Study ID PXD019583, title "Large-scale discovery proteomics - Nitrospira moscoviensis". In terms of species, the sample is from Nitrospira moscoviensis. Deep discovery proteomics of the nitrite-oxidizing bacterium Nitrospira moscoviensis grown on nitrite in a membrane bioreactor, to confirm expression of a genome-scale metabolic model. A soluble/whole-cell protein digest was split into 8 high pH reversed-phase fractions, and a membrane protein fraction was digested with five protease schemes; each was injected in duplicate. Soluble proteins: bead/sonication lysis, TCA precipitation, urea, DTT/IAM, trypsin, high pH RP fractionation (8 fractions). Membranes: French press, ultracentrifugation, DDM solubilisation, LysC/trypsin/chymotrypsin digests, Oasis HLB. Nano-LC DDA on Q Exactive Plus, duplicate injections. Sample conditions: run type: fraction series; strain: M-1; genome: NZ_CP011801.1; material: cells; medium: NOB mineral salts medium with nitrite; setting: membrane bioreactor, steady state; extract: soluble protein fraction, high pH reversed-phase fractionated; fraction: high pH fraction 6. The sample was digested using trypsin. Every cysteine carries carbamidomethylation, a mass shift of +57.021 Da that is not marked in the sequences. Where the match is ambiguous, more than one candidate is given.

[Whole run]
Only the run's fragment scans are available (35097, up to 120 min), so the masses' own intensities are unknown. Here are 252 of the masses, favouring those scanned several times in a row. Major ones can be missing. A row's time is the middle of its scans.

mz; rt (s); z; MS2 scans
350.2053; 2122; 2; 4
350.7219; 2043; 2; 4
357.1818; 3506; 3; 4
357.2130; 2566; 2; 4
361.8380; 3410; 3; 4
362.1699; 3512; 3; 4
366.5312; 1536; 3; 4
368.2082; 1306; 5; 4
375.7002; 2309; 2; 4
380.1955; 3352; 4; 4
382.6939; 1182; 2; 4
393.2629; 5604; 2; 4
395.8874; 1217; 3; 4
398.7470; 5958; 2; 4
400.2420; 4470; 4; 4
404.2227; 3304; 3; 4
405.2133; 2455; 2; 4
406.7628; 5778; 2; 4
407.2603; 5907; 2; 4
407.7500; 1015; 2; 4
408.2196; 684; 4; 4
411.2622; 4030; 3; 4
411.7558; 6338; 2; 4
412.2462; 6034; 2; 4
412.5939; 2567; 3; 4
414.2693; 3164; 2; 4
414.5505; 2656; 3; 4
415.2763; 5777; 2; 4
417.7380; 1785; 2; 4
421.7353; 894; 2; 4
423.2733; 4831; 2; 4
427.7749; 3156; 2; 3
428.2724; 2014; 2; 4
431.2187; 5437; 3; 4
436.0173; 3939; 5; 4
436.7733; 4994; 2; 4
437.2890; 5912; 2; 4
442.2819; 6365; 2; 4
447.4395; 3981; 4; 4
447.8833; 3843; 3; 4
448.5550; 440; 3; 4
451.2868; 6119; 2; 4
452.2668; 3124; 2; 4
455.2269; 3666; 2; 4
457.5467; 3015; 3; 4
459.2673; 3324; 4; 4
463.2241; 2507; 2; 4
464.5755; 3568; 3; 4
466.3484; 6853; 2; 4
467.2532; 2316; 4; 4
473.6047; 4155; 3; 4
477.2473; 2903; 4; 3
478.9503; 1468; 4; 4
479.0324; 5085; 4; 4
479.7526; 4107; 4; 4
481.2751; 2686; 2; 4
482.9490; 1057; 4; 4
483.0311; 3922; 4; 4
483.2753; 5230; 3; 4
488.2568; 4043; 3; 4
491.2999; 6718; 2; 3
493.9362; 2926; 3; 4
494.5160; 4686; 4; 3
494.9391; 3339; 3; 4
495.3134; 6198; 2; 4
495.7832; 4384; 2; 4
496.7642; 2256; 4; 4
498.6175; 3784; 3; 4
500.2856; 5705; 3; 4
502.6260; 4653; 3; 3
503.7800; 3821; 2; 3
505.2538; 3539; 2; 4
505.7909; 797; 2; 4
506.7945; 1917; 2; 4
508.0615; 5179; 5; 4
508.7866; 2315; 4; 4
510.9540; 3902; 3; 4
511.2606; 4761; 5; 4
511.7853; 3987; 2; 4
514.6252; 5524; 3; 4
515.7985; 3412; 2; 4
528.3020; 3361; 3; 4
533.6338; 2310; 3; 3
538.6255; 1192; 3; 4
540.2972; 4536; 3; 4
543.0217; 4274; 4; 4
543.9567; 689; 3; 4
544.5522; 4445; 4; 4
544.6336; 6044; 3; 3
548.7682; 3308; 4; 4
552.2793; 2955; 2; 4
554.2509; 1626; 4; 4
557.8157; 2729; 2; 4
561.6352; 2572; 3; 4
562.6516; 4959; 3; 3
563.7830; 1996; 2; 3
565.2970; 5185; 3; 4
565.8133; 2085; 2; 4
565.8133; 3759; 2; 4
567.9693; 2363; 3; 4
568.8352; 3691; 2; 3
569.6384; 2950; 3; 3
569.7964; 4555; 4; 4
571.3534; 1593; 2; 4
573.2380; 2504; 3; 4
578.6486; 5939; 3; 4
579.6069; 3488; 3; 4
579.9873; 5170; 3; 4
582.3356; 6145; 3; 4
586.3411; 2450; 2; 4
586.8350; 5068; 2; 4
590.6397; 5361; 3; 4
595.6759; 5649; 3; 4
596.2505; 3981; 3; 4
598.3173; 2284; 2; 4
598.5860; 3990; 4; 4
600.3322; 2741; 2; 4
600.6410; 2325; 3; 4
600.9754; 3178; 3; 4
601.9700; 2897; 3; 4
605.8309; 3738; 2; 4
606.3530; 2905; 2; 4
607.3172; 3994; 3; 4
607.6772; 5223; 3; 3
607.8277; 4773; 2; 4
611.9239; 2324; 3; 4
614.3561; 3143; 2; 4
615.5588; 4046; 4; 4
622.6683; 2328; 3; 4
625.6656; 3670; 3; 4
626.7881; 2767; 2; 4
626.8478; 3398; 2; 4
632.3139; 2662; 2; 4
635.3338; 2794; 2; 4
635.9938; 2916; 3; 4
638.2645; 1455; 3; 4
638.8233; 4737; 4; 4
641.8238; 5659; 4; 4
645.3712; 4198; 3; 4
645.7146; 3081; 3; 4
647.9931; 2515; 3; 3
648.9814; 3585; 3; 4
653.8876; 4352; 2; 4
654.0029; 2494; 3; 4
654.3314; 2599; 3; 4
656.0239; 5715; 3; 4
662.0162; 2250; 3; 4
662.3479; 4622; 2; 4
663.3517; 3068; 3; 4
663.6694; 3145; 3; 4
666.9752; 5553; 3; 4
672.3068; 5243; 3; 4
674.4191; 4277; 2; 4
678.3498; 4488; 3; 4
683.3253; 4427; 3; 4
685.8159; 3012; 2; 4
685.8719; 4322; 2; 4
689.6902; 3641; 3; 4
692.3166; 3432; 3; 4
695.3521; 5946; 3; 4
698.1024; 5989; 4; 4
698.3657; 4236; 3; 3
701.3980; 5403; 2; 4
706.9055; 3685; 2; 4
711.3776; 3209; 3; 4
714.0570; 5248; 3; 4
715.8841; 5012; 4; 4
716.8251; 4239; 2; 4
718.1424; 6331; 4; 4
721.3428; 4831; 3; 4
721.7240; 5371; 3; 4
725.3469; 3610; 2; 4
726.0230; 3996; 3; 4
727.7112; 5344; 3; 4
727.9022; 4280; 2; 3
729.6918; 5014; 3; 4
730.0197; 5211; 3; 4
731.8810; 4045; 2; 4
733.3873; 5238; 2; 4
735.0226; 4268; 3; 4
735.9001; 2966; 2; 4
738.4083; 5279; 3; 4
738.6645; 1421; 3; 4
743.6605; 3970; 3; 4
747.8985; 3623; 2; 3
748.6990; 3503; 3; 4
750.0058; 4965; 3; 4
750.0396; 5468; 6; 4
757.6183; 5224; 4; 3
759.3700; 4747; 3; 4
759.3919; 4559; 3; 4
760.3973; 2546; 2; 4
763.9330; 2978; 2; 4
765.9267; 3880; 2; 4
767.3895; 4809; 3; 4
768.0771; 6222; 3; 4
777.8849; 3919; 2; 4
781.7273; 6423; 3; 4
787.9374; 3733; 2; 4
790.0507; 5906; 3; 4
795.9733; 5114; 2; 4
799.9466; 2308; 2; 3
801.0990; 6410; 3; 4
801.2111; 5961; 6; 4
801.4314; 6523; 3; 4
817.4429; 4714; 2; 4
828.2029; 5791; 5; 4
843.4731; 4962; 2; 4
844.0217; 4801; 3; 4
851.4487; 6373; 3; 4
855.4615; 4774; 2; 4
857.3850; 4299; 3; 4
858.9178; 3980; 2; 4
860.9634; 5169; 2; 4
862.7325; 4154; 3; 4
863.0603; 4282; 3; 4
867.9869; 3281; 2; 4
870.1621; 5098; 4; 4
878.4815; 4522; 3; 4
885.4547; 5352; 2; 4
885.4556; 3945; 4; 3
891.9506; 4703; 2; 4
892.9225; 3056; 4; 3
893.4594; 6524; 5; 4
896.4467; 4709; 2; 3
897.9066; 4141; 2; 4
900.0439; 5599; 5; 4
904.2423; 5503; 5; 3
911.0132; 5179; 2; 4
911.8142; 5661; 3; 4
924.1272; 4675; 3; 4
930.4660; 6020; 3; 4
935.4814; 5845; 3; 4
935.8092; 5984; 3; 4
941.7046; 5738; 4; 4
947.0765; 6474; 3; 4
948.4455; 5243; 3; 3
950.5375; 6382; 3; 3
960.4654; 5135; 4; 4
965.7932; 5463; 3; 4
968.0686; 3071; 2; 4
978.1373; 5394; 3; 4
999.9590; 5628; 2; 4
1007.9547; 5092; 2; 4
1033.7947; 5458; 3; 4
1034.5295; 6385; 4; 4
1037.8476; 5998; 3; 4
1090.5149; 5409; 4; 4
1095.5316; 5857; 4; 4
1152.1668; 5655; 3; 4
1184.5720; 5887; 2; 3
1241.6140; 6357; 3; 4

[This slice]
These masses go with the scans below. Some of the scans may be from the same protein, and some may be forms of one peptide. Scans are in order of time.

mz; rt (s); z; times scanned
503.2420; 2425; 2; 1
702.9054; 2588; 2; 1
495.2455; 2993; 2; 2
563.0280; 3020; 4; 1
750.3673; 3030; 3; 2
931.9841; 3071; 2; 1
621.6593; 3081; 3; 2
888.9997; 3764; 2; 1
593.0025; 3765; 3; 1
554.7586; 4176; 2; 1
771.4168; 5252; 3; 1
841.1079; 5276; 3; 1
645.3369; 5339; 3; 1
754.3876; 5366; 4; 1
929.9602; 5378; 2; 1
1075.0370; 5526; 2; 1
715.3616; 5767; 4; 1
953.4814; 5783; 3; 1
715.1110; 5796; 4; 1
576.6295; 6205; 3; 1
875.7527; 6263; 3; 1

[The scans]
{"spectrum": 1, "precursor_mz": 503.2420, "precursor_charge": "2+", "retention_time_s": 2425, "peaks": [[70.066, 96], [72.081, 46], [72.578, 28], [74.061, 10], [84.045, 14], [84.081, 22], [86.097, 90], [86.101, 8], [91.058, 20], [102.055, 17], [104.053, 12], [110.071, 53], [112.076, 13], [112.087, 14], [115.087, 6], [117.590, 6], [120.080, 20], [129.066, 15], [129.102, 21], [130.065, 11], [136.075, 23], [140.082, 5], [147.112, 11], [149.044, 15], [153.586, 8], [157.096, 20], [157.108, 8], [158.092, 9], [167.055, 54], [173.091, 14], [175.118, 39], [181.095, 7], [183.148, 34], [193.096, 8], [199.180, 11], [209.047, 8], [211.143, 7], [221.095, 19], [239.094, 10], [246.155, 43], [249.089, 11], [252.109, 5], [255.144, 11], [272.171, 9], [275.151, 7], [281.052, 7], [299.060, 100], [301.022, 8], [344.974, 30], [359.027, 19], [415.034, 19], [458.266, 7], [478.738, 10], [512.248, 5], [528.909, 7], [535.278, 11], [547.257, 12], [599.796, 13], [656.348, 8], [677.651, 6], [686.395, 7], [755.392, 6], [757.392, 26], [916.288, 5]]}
ID: M[Oxidation]TPIWDAR (prob. 0.95)
Protein: Tryptophan--tRNA ligase (trpS, A0A0K2GHJ2)
Peak identities: 175.12 is y1; 246.16 is y2; 547.26 is y4; 757.39 is y6; 249.09 is b2; 157.11 is y1-H2O; 158.09 is y1-NH3; 221.10 is a2; 512.25 is int PIWD; 70.07 is imm(P); 74.06 is imm(T); 86.10 is imm(L/I); 104.05 is imm(M); 112.09 is imm(R-NH3)

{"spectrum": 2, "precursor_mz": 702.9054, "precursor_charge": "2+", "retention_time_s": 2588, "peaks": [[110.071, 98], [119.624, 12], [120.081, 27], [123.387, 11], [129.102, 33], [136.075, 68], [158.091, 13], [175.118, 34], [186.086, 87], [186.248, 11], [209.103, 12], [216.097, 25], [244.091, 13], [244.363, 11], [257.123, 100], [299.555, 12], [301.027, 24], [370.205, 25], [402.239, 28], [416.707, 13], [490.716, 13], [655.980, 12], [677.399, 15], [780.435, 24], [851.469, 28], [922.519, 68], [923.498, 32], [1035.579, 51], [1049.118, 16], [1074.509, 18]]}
ID: ANALLAAQLHGVAR (prob. 0.99)
Protein: Phosphoglucomutase (pgm, A0A0K2GD12)
Peak identities: 175.12 is y1; 402.24 is y4; 780.44 is y7; 851.47 is y8; 922.52 is y9; 1035.58 is y10; 186.09 is b2; 257.12 is b3; 370.21 is b4; 158.09 is a2; 110.07 is imm(H)

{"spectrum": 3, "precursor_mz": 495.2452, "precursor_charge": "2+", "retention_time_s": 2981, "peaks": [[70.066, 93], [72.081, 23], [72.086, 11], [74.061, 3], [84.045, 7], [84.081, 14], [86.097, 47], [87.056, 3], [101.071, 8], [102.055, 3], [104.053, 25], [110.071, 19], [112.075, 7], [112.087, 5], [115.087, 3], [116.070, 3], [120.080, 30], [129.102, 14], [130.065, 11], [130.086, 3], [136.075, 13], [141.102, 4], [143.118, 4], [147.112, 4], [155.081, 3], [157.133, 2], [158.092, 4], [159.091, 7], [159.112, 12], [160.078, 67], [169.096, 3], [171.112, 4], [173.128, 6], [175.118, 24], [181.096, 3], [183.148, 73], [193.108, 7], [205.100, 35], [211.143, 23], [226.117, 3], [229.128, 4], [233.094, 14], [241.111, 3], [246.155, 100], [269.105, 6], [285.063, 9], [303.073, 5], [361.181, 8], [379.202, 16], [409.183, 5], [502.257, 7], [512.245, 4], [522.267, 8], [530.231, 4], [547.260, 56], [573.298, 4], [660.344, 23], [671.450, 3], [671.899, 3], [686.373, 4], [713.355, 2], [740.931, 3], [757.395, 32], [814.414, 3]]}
Relative to scan 1, the neutral mass is about 15.99 Da lighter. Shared peaks include that scan's y1, y2, y4 and y6. Shifted by that mass: scan 1's b2 to 233.09.
ID: MTPIWDAR (prob. 0.99)
Protein: Tryptophan--tRNA ligase (trpS, A0A0K2GHJ2)
Peak identities: 175.12 is y1; 246.16 is y2; 361.18 is y3; 547.26 is y4; 660.34 is y5; 757.40 is y6; 379.20 is y6 2+; 233.09 is b2; 158.09 is y1-NH3; 229.13 is y2-NH3; 530.23 is y4-NH3; 205.10 is a2; 183.15 is int PI-CO; 211.14 is int PI; 512.25 is int PIWD; 70.07 is imm(P); 74.06 is imm(T); 86.10 is imm(L/I); 104.05 is imm(M); 112.09 is imm(R-NH3); 159.09 is imm(W)

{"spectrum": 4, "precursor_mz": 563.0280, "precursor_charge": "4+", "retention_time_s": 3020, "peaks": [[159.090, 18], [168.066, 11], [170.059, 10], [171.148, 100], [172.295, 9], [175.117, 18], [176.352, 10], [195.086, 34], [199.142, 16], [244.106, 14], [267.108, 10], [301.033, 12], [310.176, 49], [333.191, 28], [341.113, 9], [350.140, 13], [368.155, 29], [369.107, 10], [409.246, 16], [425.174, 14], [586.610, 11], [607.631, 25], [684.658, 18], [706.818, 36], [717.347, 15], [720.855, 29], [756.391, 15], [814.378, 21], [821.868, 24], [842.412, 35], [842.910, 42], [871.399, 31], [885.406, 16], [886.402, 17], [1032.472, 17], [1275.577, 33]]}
ID: VVTEHGWFAARPSGTEDVYK (prob. 0.90)
Protein: Phosphoglucomutase (pgm, A0A0K2GD12)
Peak identities: 310.18 is y2; 409.25 is y3; 720.86 is y13 2+; 842.41 is y15 2+; 607.63 is y16 3+; 717.35 is y19 3+; 199.14 is b2; 171.15 is a2; 368.16 is int TEH; 159.09 is imm(W); 842.91 is y15 2+ iso1

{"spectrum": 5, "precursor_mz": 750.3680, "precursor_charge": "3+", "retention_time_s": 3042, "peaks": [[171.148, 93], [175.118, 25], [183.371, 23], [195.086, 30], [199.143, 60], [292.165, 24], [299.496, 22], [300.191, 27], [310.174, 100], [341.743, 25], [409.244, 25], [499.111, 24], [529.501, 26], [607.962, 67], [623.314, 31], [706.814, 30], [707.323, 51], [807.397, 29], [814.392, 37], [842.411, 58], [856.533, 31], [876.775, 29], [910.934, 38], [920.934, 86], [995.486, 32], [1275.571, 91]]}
The same neutral mass as scan 4, at another charge and at about the same time. Shared peaks include that scan's b2, y2, y3 and y15 2+.
ID: VVTEHGWFAARPSGTEDVYK (prob. 0.90)
Protein: Phosphoglucomutase (pgm, A0A0K2GD12)
Peak identities: 310.17 is y2; 409.24 is y3; 842.41 is y15 2+; 910.93 is y16 2+; 199.14 is b2; 300.19 is b3; 623.31 is b6; 920.93 is b17 2+; 292.17 is y2-H2O; 171.15 is a2; 195.09 is int HG

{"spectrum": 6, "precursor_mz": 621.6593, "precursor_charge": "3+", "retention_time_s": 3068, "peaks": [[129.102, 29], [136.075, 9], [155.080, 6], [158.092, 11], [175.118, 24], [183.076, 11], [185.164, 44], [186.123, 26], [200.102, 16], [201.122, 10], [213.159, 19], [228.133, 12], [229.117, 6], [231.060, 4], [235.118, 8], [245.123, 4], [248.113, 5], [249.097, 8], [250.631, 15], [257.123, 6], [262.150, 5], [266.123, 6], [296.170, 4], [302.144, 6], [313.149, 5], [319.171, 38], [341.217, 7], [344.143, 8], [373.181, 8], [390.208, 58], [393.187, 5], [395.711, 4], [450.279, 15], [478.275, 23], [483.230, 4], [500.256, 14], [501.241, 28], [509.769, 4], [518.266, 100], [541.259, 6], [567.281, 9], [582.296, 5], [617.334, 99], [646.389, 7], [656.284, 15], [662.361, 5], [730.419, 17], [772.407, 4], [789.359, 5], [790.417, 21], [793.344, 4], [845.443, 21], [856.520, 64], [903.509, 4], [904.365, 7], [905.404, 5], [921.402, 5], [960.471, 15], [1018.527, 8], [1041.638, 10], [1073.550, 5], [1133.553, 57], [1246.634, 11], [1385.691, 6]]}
ID: LVQHPSQLDDIVQAGSR (prob. 0.99)
Protein: Tryptophan--tRNA ligase (trpS, A0A0K2GHJ2)
Peak identities: 175.12 is y1; 262.15 is y2; 319.17 is y3; 390.21 is y4; 518.27 is y5; 617.33 is y6; 730.42 is y7; 845.44 is y8; 960.47 is y9; 1073.55 is y10; 1385.69 is y13; 213.16 is b2; 341.22 is b3; 478.28 is b4; 662.36 is b6; 790.42 is b7; 395.71 is b7 2+; 1018.53 is b9; 509.77 is b9 2+; 1133.55 is b10; 567.28 is b10 2+; 1246.63 is b11; 158.09 is y1-NH3; 245.12 is y2-NH3; 302.14 is y3-NH3; 373.18 is y4-NH3; 500.26 is y5-H2O; 501.24 is y5-NH3; 250.63 is y5-H2O 2+; 772.41 is b7-H2O; 185.16 is a2; 450.28 is a4; 200.10 is int QA; 201.12 is int LD-CO; 228.13 is int VQ; 229.12 is int LD; 231.06 is int DD; 235.12 is int HP; 257.12 is int QAG; 266.12 is int QH; 313.15 is int PSQ; 344.14 is int LDD; 541.26 is int PSQLD; 656.28 is int PSQLDD

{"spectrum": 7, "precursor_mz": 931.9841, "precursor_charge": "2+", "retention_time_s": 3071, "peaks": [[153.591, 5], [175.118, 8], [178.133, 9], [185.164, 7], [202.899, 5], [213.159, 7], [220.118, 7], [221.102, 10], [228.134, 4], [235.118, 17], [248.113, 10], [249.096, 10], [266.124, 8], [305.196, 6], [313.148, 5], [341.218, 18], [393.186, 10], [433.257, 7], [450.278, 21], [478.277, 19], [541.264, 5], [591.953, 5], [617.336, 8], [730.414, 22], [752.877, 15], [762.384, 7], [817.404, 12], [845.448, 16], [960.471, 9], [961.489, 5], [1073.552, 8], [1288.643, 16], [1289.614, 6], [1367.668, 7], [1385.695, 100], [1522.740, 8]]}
Same neutral mass as scan 6, in a different charge state and at about the same time. Shared peaks include that scan's b4, y1, y6, y7, y8, y9, y10 and y13.
ID: LVQHPSQLDDIVQAGSR (prob. 0.99)
Protein: Tryptophan--tRNA ligase (trpS, A0A0K2GHJ2)
Peak identities: 175.12 is y1; 617.34 is y6; 730.41 is y7; 845.45 is y8; 960.47 is y9; 1073.55 is y10; 1288.64 is y12; 1385.70 is y13; 1522.74 is y14; 213.16 is b2; 341.22 is b3; 478.28 is b4; 1367.67 is y13-H2O; 752.88 is y14-H2O 2+; 817.40 is y15-NH3 2+; 185.16 is a2; 450.28 is a4; 228.13 is int VQ; 235.12 is int HP; 266.12 is int QH; 313.15 is int PSQ

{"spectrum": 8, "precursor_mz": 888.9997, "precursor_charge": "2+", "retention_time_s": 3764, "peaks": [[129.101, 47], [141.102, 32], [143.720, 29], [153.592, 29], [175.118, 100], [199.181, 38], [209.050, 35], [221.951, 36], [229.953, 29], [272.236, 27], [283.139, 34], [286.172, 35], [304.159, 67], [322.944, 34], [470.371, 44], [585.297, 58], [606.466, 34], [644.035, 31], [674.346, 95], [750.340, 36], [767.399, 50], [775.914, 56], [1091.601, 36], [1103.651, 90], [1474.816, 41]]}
ID: LLPGQRPLLDQLEER (prob. 0.90)
Protein: Phosphohydrolase (NITMOv2_2011, A0A0K2GBV8)
Peak identities: 175.12 is y1; 304.16 is y2; 674.35 is y5; 775.91 is y13 2+; 1103.65 is b10; 767.40 is y13-NH3 2+; 199.18 is a2; 283.14 is int PGQ

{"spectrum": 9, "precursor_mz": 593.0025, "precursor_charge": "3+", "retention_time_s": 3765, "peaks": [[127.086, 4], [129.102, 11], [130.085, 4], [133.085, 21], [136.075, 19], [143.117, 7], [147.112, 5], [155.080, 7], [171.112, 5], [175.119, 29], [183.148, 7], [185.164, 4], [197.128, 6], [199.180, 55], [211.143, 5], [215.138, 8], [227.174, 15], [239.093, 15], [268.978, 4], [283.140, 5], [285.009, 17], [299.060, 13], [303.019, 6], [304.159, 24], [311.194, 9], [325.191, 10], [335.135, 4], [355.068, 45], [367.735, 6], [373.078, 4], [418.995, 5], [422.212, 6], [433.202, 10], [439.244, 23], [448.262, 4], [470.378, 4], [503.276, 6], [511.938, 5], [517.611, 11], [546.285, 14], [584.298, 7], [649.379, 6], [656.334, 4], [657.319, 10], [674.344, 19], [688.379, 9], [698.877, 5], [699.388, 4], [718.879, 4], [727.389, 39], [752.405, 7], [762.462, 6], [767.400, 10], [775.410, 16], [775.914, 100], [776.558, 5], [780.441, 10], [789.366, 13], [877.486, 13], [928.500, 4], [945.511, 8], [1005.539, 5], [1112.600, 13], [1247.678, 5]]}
The same neutral mass as scan 8, at another charge and at about the same time. Recurring here: that scan's y1, y2, y5 and y13 2+.
ID: LLPGQRPLLDQLEER (prob. 0.99)
Protein: Phosphohydrolase (NITMOv2_2011, A0A0K2GBV8)
Peak identities: 175.12 is y1; 304.16 is y2; 433.20 is y3; 546.29 is y4; 674.34 is y5; 789.37 is y6; 698.88 is y11 2+; 727.39 is y12 2+; 775.91 is y13 2+; 517.61 is y13 3+; 227.17 is b2; 762.46 is b7; 656.33 is y5-H2O; 657.32 is y5-NH3; 718.88 is y12-NH3 2+; 767.40 is y13-NH3 2+; 199.18 is a2; 127.09 is int PG-CO; 155.08 is int PG; 183.15 is int LP-CO; 211.14 is int LP; 283.14 is int PGQ; 649.38 is int PGQRPL

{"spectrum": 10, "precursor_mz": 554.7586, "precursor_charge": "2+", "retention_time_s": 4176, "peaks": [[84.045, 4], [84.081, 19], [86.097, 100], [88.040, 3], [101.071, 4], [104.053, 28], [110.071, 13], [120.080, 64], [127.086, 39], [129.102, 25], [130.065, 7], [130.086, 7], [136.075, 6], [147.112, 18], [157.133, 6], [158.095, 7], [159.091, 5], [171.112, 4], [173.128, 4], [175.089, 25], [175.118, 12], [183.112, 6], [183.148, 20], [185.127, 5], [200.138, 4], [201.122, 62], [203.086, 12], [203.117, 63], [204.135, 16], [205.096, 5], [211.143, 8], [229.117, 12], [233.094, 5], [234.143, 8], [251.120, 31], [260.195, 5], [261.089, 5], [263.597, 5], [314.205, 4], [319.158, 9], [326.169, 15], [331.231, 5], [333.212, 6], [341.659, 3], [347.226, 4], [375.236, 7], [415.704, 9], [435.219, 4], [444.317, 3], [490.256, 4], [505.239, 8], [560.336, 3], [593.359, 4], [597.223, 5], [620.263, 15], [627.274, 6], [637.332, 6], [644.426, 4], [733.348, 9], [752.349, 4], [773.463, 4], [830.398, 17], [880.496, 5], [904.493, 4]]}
ID: FMPLDWDGK (prob. 0.99)
Protein: Phosphoglucomutase (pgm, A0A0K2GD12)
Peak identities: 147.11 is y1; 204.14 is y2; 319.16 is y3; 505.24 is y4; 620.26 is y5; 733.35 is y6; 830.40 is y7; 415.70 is y7 2+; 129.10 is y1-H2O; 130.09 is y1-NH3; 251.12 is a2; 183.15 is int PL-CO; 201.12 is int LD-CO; 211.14 is int PL; 229.12 is int LD; 326.17 is int PLD; 627.27 is int PLDWD; 84.08 is imm(K-NH3); 86.10 is imm(L/I); 88.04 is imm(D); 104.05 is imm(M); 120.08 is imm(F); 159.09 is imm(W)

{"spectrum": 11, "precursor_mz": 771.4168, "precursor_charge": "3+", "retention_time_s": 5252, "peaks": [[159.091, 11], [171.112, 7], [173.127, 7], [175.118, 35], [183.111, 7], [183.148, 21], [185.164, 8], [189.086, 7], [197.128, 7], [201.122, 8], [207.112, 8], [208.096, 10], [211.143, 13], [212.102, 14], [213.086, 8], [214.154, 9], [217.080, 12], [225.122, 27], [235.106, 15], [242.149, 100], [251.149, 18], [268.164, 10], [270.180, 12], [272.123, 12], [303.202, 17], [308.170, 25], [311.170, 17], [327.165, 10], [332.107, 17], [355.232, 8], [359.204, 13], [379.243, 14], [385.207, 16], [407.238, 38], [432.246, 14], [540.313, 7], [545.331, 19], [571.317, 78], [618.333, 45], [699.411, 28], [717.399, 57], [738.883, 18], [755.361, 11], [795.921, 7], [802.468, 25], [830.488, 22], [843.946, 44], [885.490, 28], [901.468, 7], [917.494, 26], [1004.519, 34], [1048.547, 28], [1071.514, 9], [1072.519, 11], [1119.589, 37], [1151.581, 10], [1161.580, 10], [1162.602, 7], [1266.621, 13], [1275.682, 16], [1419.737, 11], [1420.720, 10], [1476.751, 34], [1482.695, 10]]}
ID: LQLGVDPLGGSGVAYWKPIADR (prob. 0.99)
Protein: Phosphoglucomutase (pgm, A0A0K2GD12)
Peak identities: 175.12 is y1; 571.32 is y5; 699.41 is y6; 885.49 is y7; 1048.55 is y8; 1119.59 is y9; 1275.68 is y11; 1419.74 is y13; 1476.75 is y14; 738.88 is y14 2+; 843.95 is y16 2+; 901.47 is y17 2+; 242.15 is b2; 355.23 is b3; 225.12 is b2-NH3; 214.15 is a2; 171.11 is int LG; 183.15 is int PL-CO; 207.11 is int AY-CO; 211.14 is int PL; 213.09 is int DP; 235.11 is int AY; 268.16 is int PLG; 270.18 is int LGV; 272.12 is int GVD; 385.21 is int LGVD; 159.09 is imm(W)

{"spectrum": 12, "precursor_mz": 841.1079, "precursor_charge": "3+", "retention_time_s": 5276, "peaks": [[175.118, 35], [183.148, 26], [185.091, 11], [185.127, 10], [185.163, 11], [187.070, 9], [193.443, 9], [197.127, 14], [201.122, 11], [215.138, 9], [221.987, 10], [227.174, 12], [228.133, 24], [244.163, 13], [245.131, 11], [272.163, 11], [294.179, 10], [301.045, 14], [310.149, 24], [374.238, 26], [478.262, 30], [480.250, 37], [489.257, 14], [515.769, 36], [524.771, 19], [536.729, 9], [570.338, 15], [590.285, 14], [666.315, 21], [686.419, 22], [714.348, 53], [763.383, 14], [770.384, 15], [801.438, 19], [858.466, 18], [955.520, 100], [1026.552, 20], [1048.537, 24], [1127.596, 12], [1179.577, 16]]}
ID: ATHLAGDPITAMLTTAPGN[Deamidated]GAAIGGLK at M+1 (prob. 0.90)
Protein: Phosphoglucomutase (pgm, A0A0K2GD12)
Peak identities: 374.24 is y4; 244.16 is y5 2+; 686.42 is y8; 801.44 is y9; 858.47 is y10; 955.52 is y11; 478.26 is y11 2+; 1026.55 is y12; 1127.60 is y13; 310.15 is b3; 666.32 is b7; 489.26 is b10 2+; 1048.54 is b11; 524.77 is b11 2+; 1179.58 is b12; 590.29 is b12 2+; 480.25 is b10-H2O 2+; 515.77 is b11-H2O 2+; 185.13 is int LA; 197.13 is int IT-H2O; 215.14 is int IT; 228.13 is int IGG; 245.13 is int ML

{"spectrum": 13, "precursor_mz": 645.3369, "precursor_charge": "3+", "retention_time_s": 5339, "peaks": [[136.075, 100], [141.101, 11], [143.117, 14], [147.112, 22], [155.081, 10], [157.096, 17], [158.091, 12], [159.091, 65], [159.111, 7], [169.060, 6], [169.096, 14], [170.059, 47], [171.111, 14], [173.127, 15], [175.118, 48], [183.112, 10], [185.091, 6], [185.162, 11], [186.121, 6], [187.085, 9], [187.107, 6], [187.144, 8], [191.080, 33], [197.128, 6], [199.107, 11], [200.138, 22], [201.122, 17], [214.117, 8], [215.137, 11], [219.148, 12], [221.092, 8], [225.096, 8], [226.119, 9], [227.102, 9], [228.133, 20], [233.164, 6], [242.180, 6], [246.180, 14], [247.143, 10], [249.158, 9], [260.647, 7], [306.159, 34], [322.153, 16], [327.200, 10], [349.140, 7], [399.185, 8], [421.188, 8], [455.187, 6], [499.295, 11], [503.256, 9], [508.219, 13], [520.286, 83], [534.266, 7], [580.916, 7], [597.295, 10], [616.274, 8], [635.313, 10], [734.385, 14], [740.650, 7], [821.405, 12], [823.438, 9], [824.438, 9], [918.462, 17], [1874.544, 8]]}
ID: YGLNIEIVNPSVDPTFR (prob. 0.90)
Protein: Phosphoglucomutase (pgm, A0A0K2GD12)
Peak identities: 175.12 is y1; 520.29 is y4; 260.65 is y4 2+; 635.31 is y5; 734.39 is y6; 821.41 is y7; 918.46 is y8; 221.09 is b2; 158.09 is y1-NH3; 503.26 is y4-NH3; 327.20 is int IVN; 399.19 is int PSVD; 136.08 is imm(Y)

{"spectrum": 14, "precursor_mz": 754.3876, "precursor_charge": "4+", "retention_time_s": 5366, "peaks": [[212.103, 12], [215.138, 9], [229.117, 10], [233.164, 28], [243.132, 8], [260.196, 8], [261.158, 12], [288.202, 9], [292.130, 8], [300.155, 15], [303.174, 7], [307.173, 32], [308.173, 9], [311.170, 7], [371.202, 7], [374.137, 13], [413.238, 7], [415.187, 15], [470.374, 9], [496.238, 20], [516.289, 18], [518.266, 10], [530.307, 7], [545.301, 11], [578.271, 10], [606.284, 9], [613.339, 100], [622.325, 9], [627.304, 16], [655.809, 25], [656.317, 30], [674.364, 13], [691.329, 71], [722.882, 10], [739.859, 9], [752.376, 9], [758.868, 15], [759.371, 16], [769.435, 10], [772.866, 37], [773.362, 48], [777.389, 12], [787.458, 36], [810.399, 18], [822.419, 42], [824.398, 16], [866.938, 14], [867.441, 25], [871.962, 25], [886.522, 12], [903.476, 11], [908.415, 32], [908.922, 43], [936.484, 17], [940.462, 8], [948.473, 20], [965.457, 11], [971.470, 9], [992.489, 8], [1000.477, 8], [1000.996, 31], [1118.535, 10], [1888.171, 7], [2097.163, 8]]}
ID: RTSTVHGHDYVGAYVGDLAQVIDLDAIK at M+1 (prob. 0.90)
Protein: Phosphoglucomutase (pgm, A0A0K2GD12)
Peak identities: 260.20 is y2; 674.36 is y6; 787.46 is y7; 886.52 is y8; 545.30 is b5; 496.24 is b9 2+; 627.30 is b11 2+; 655.81 is b12 2+; 691.33 is b13 2+; 772.87 is b14 2+; 908.42 is b17 2+; 1000.48 is b19 2+; 769.44 is y7-H2O; 871.96 is y17-H2O 2+; 292.13 is int GAY; 300.16 is int DLA; 413.24 is int LDAI; 656.32 is b12 2+ iso1; 773.36 is b14 2+ iso1; 908.92 is b17 2+ iso1

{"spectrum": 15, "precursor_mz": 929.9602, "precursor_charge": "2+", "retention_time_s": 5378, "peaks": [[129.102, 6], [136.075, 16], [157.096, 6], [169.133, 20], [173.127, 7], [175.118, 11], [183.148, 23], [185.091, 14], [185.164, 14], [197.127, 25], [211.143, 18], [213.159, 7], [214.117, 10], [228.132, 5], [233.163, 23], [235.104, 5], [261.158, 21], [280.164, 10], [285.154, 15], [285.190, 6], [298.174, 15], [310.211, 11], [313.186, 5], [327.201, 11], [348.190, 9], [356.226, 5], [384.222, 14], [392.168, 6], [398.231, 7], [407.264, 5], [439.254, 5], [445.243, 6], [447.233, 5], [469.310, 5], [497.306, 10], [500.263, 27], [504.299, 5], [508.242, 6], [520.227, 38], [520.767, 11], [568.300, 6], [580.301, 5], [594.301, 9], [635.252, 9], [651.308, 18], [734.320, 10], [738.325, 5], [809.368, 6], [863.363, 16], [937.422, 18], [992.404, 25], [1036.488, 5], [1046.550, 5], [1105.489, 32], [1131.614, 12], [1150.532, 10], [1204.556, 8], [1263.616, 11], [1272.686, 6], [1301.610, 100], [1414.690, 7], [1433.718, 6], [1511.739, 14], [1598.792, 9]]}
ID: IFSPLPVIEEVDQGCR (prob. 0.90)
Protein: Tryptophan--tRNA ligase (trpS, A0A0K2GHJ2)
Peak identities: 175.12 is y1; 392.17 is y3; 520.23 is y4; 635.25 is y5; 734.32 is y6; 863.36 is y7; 992.40 is y8; 1105.49 is y9; 1204.56 is y10; 1301.61 is y11; 651.31 is y11 2+; 1414.69 is y12; 1511.74 is y13; 261.16 is b2; 348.19 is b3; 445.24 is b4; 233.16 is a2; 157.10 is int SP-CO; 169.13 is int PV-CO; 183.15 is int PL-CO; 185.09 is int SP; 185.16 is int VI-CO; 197.13 is int PV; 211.14 is int PL; 213.16 is int VI; 235.10 is int FS; 280.16 is int SPL-H2O; 298.17 is int SPL; 310.21 is int LPV; 407.26 is int PLPV; 439.25 is int PVIE

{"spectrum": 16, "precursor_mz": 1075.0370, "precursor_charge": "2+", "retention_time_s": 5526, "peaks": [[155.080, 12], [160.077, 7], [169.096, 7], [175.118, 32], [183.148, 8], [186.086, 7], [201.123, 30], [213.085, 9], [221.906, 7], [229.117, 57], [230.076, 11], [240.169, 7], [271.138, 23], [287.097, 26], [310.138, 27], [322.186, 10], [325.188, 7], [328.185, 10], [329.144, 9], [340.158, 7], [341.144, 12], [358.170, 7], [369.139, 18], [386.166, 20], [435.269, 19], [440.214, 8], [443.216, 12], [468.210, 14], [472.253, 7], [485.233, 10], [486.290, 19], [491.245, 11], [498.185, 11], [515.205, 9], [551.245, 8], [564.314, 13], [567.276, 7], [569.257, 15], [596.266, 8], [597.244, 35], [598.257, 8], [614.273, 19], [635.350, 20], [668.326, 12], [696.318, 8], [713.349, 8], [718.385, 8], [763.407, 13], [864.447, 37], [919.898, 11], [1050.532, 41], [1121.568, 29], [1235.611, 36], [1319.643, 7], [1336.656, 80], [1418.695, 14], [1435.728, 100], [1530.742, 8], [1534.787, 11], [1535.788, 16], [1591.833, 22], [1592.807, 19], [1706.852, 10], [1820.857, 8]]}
ID: no peptide assigned

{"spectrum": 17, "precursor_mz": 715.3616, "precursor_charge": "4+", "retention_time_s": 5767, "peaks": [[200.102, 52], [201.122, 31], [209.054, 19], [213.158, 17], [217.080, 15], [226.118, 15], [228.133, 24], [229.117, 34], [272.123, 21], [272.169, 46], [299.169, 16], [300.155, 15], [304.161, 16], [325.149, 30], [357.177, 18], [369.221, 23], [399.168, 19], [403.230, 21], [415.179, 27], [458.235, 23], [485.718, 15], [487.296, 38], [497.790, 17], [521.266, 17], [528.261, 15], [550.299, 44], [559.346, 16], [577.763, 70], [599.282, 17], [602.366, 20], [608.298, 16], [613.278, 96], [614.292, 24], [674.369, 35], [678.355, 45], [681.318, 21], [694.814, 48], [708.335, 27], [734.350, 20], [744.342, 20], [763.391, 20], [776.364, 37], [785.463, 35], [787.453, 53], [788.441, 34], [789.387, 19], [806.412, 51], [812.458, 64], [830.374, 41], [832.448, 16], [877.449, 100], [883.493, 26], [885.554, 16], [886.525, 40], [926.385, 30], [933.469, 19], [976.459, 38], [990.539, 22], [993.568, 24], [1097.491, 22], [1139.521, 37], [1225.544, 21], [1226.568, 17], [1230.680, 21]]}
ID: TSTVHGHDYVGAYVGDLAQVIDLDAIK at M+1 (prob. 0.90)
Protein: Phosphoglucomutase (pgm, A0A0K2GD12)
Peak identities: 559.35 is y5; 674.37 is y6; 787.45 is y7; 886.53 is y8; 1097.49 is b10; 577.76 is b11 2+; 1225.54 is b12; 613.28 is b12 2+; 694.81 is b13 2+; 744.34 is b14 2+; 830.37 is b16 2+; 272.12 is b3-H2O; 228.13 is int VGA; 299.17 is int AQV; 300.16 is int DLA; 357.18 is int GDLA; 415.18 is int DLDA

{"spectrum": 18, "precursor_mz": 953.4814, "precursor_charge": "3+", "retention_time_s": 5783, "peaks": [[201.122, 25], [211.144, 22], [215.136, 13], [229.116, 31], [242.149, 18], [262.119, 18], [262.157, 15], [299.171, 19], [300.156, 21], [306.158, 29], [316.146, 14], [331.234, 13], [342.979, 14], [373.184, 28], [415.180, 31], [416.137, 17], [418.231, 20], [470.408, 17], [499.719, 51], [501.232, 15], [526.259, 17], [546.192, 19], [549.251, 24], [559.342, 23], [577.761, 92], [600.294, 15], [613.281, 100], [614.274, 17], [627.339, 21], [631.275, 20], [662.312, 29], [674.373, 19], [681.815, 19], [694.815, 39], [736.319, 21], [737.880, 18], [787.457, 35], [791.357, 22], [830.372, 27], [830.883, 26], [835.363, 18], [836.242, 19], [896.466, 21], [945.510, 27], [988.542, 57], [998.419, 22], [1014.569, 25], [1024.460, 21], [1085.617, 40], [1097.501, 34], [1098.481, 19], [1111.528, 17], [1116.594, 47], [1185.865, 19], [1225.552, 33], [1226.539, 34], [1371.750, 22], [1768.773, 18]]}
ID: TSTVHGHDYVGAYVGDLAQVIDLDAIK at M+1 (prob. 0.99)
Protein: Phosphoglucomutase (pgm, A0A0K2GD12)
Peak identities: 331.23 is y3; 559.34 is y5; 674.37 is y6; 787.46 is y7; 1014.57 is y9; 1085.62 is y10; 526.26 is b5; 835.36 is b8; 998.42 is b9; 499.72 is b9 2+; 1097.50 is b10; 549.25 is b10 2+; 577.76 is b11 2+; 1225.55 is b12; 613.28 is b12 2+; 694.82 is b13 2+; 830.37 is b16 2+; 201.12 is int TV; 229.12 is int DL; 299.17 is int AQV; 300.16 is int DLA; 415.18 is int DLDA

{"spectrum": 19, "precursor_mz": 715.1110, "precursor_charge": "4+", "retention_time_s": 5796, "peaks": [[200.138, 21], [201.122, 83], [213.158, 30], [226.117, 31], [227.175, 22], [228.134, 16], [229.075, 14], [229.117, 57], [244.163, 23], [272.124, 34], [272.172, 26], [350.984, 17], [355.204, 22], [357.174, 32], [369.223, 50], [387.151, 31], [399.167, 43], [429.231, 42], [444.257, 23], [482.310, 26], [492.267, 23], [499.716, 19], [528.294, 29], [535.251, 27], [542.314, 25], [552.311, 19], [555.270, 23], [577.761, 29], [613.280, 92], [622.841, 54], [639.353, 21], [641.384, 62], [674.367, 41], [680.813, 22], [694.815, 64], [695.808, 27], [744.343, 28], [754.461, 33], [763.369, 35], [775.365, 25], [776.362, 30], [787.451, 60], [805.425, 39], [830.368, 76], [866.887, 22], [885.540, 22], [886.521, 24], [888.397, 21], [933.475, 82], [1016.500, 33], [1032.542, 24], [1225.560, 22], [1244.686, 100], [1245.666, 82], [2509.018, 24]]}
ID: TSTVHGHDYVGAYVGDLAQVIDLDAIK (prob. 0.90)
Protein: Phosphoglucomutase (pgm, A0A0K2GD12)
Peak identities: 674.37 is y6; 787.45 is y7; 886.52 is y8; 499.72 is b9 2+; 577.76 is b11 2+; 1225.56 is b12; 613.28 is b12 2+; 694.82 is b13 2+; 744.34 is b14 2+; 830.37 is b16 2+; 429.23 is y4-NH3; 542.31 is y5-NH3; 272.12 is b3-H2O; 228.13 is int VGA; 357.17 is int GDLA

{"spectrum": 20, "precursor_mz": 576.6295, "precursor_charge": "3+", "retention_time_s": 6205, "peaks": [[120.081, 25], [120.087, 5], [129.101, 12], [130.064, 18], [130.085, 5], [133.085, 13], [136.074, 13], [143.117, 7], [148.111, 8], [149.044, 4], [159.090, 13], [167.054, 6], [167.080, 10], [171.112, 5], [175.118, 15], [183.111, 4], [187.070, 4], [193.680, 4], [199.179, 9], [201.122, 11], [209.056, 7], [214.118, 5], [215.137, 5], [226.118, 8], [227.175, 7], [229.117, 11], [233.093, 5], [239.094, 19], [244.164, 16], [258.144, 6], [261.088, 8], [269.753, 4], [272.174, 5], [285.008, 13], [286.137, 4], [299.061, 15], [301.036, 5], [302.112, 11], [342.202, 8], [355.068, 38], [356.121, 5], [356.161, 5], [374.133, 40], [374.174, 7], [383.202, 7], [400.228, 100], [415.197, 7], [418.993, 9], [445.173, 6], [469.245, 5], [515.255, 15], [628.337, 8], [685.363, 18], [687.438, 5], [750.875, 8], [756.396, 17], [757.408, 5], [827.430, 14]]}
ID: EMLIDWLAAGIDPQR (prob. 0.99)
Protein: Tryptophan--tRNA ligase (trpS, A0A0K2GHJ2)
Peak identities: 175.12 is y1; 400.23 is y3; 515.26 is y4; 628.34 is y5; 685.36 is y6; 756.40 is y7; 827.43 is y8; 261.09 is b2; 374.17 is b3; 383.20 is y3-NH3; 356.16 is b3-H2O; 469.25 is b4-H2O; 233.09 is a2; 286.14 is int GID; 342.20 is int LID; 415.20 is int IDW; 159.09 is imm(W)

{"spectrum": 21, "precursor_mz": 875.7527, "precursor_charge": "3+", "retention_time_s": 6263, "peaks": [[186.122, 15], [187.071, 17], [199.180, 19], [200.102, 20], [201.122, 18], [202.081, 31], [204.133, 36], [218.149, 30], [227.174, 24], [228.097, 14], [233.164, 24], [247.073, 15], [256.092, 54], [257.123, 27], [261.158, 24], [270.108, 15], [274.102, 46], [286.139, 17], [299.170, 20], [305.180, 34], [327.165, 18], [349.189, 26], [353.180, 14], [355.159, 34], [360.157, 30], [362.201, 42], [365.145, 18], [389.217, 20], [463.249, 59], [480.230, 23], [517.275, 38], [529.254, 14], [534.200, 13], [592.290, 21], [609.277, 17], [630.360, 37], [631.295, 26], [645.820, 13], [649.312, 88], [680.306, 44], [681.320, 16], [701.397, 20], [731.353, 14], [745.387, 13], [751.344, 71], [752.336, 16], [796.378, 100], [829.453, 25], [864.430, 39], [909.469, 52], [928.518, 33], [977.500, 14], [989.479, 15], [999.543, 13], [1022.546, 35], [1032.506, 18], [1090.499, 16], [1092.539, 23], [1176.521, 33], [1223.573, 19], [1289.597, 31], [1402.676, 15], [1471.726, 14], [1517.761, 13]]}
ID: DGTVWTTDKDGIIMDLLAAEMMAK (prob. 0.99)
Protein: Phosphoglucomutase (pgm, A0A0K2GD12)
Peak identities: 218.15 is y2; 349.19 is y3; 480.23 is y4; 609.28 is y5; 680.31 is y6; 751.34 is y7; 864.43 is y8; 1092.54 is y10; 1223.57 is y11; 274.10 is b3; 1176.52 is b11; 1289.60 is b12; 1402.68 is b13; 201.12 is y2-NH3; 256.09 is b3-H2O; 355.16 is b4-H2O; 286.14 is int DGI; 360.16 is int IMD

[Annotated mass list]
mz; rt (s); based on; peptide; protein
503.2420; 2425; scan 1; M[Oxidation]TPIWDAR; trpS
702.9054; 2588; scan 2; ANALLAAQLHGVAR; pgm
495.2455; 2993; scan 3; MTPIWDAR; trpS
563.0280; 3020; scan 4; VVTEHGWFAARPSGTEDVYK; pgm
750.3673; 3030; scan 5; VVTEHGWFAARPSGTEDVYK; pgm
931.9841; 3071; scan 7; LVQHPSQLDDIVQAGSR; trpS
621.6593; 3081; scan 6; LVQHPSQLDDIVQAGSR; trpS
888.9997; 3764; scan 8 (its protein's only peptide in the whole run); LLPGQRPLLDQLEER; Phosphohydrolase (A0A0K2GBV8) (rests on one peptide)
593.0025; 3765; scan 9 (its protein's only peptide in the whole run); LLPGQRPLLDQLEER; Phosphohydrolase (A0A0K2GBV8) (rests on one peptide)
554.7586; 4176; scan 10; FMPLDWDGK; pgm
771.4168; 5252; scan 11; LQLGVDPLGGSGVAYWKPIADR; pgm
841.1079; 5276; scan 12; ATHLAGDPITAMLTTAPGN[Deamidated]GAAIGGLK at M+1; pgm
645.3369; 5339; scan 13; YGLNIEIVNPSVDPTFR; pgm
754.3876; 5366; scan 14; RTSTVHGHDYVGAYVGDLAQVIDLDAIK at M+1; pgm
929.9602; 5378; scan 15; IFSPLPVIEEVDQGCR; trpS
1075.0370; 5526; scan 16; unknown; -
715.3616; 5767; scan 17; TSTVHGHDYVGAYVGDLAQVIDLDAIK at M+1; pgm
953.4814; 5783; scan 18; TSTVHGHDYVGAYVGDLAQVIDLDAIK at M+1; pgm
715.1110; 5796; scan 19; TSTVHGHDYVGAYVGDLAQVIDLDAIK; pgm
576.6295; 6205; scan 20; EMLIDWLAAGIDPQR; trpS
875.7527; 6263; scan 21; DGTVWTTDKDGIIMDLLAAEMMAK; pgm

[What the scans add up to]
- Scans 1, 3, 6, 7, 15 and 20: 4 peptides of Tryptophan--tRNA ligase (trpS, A0A0K2GHJ2). These scans cover residues 65-79, 249-264, 285-292 and 295-311 of its 330 residues.
- Scans 2, 4, 5, 10, 11, 12, 13, 14, 17, 18, 19 and 21: 9 peptides of Phosphoglucomutase (pgm, A0A0K2GD12). These scans cover residues 177-190, 198-225, 229-276, 402-425 and 471-517 of its 547 residues.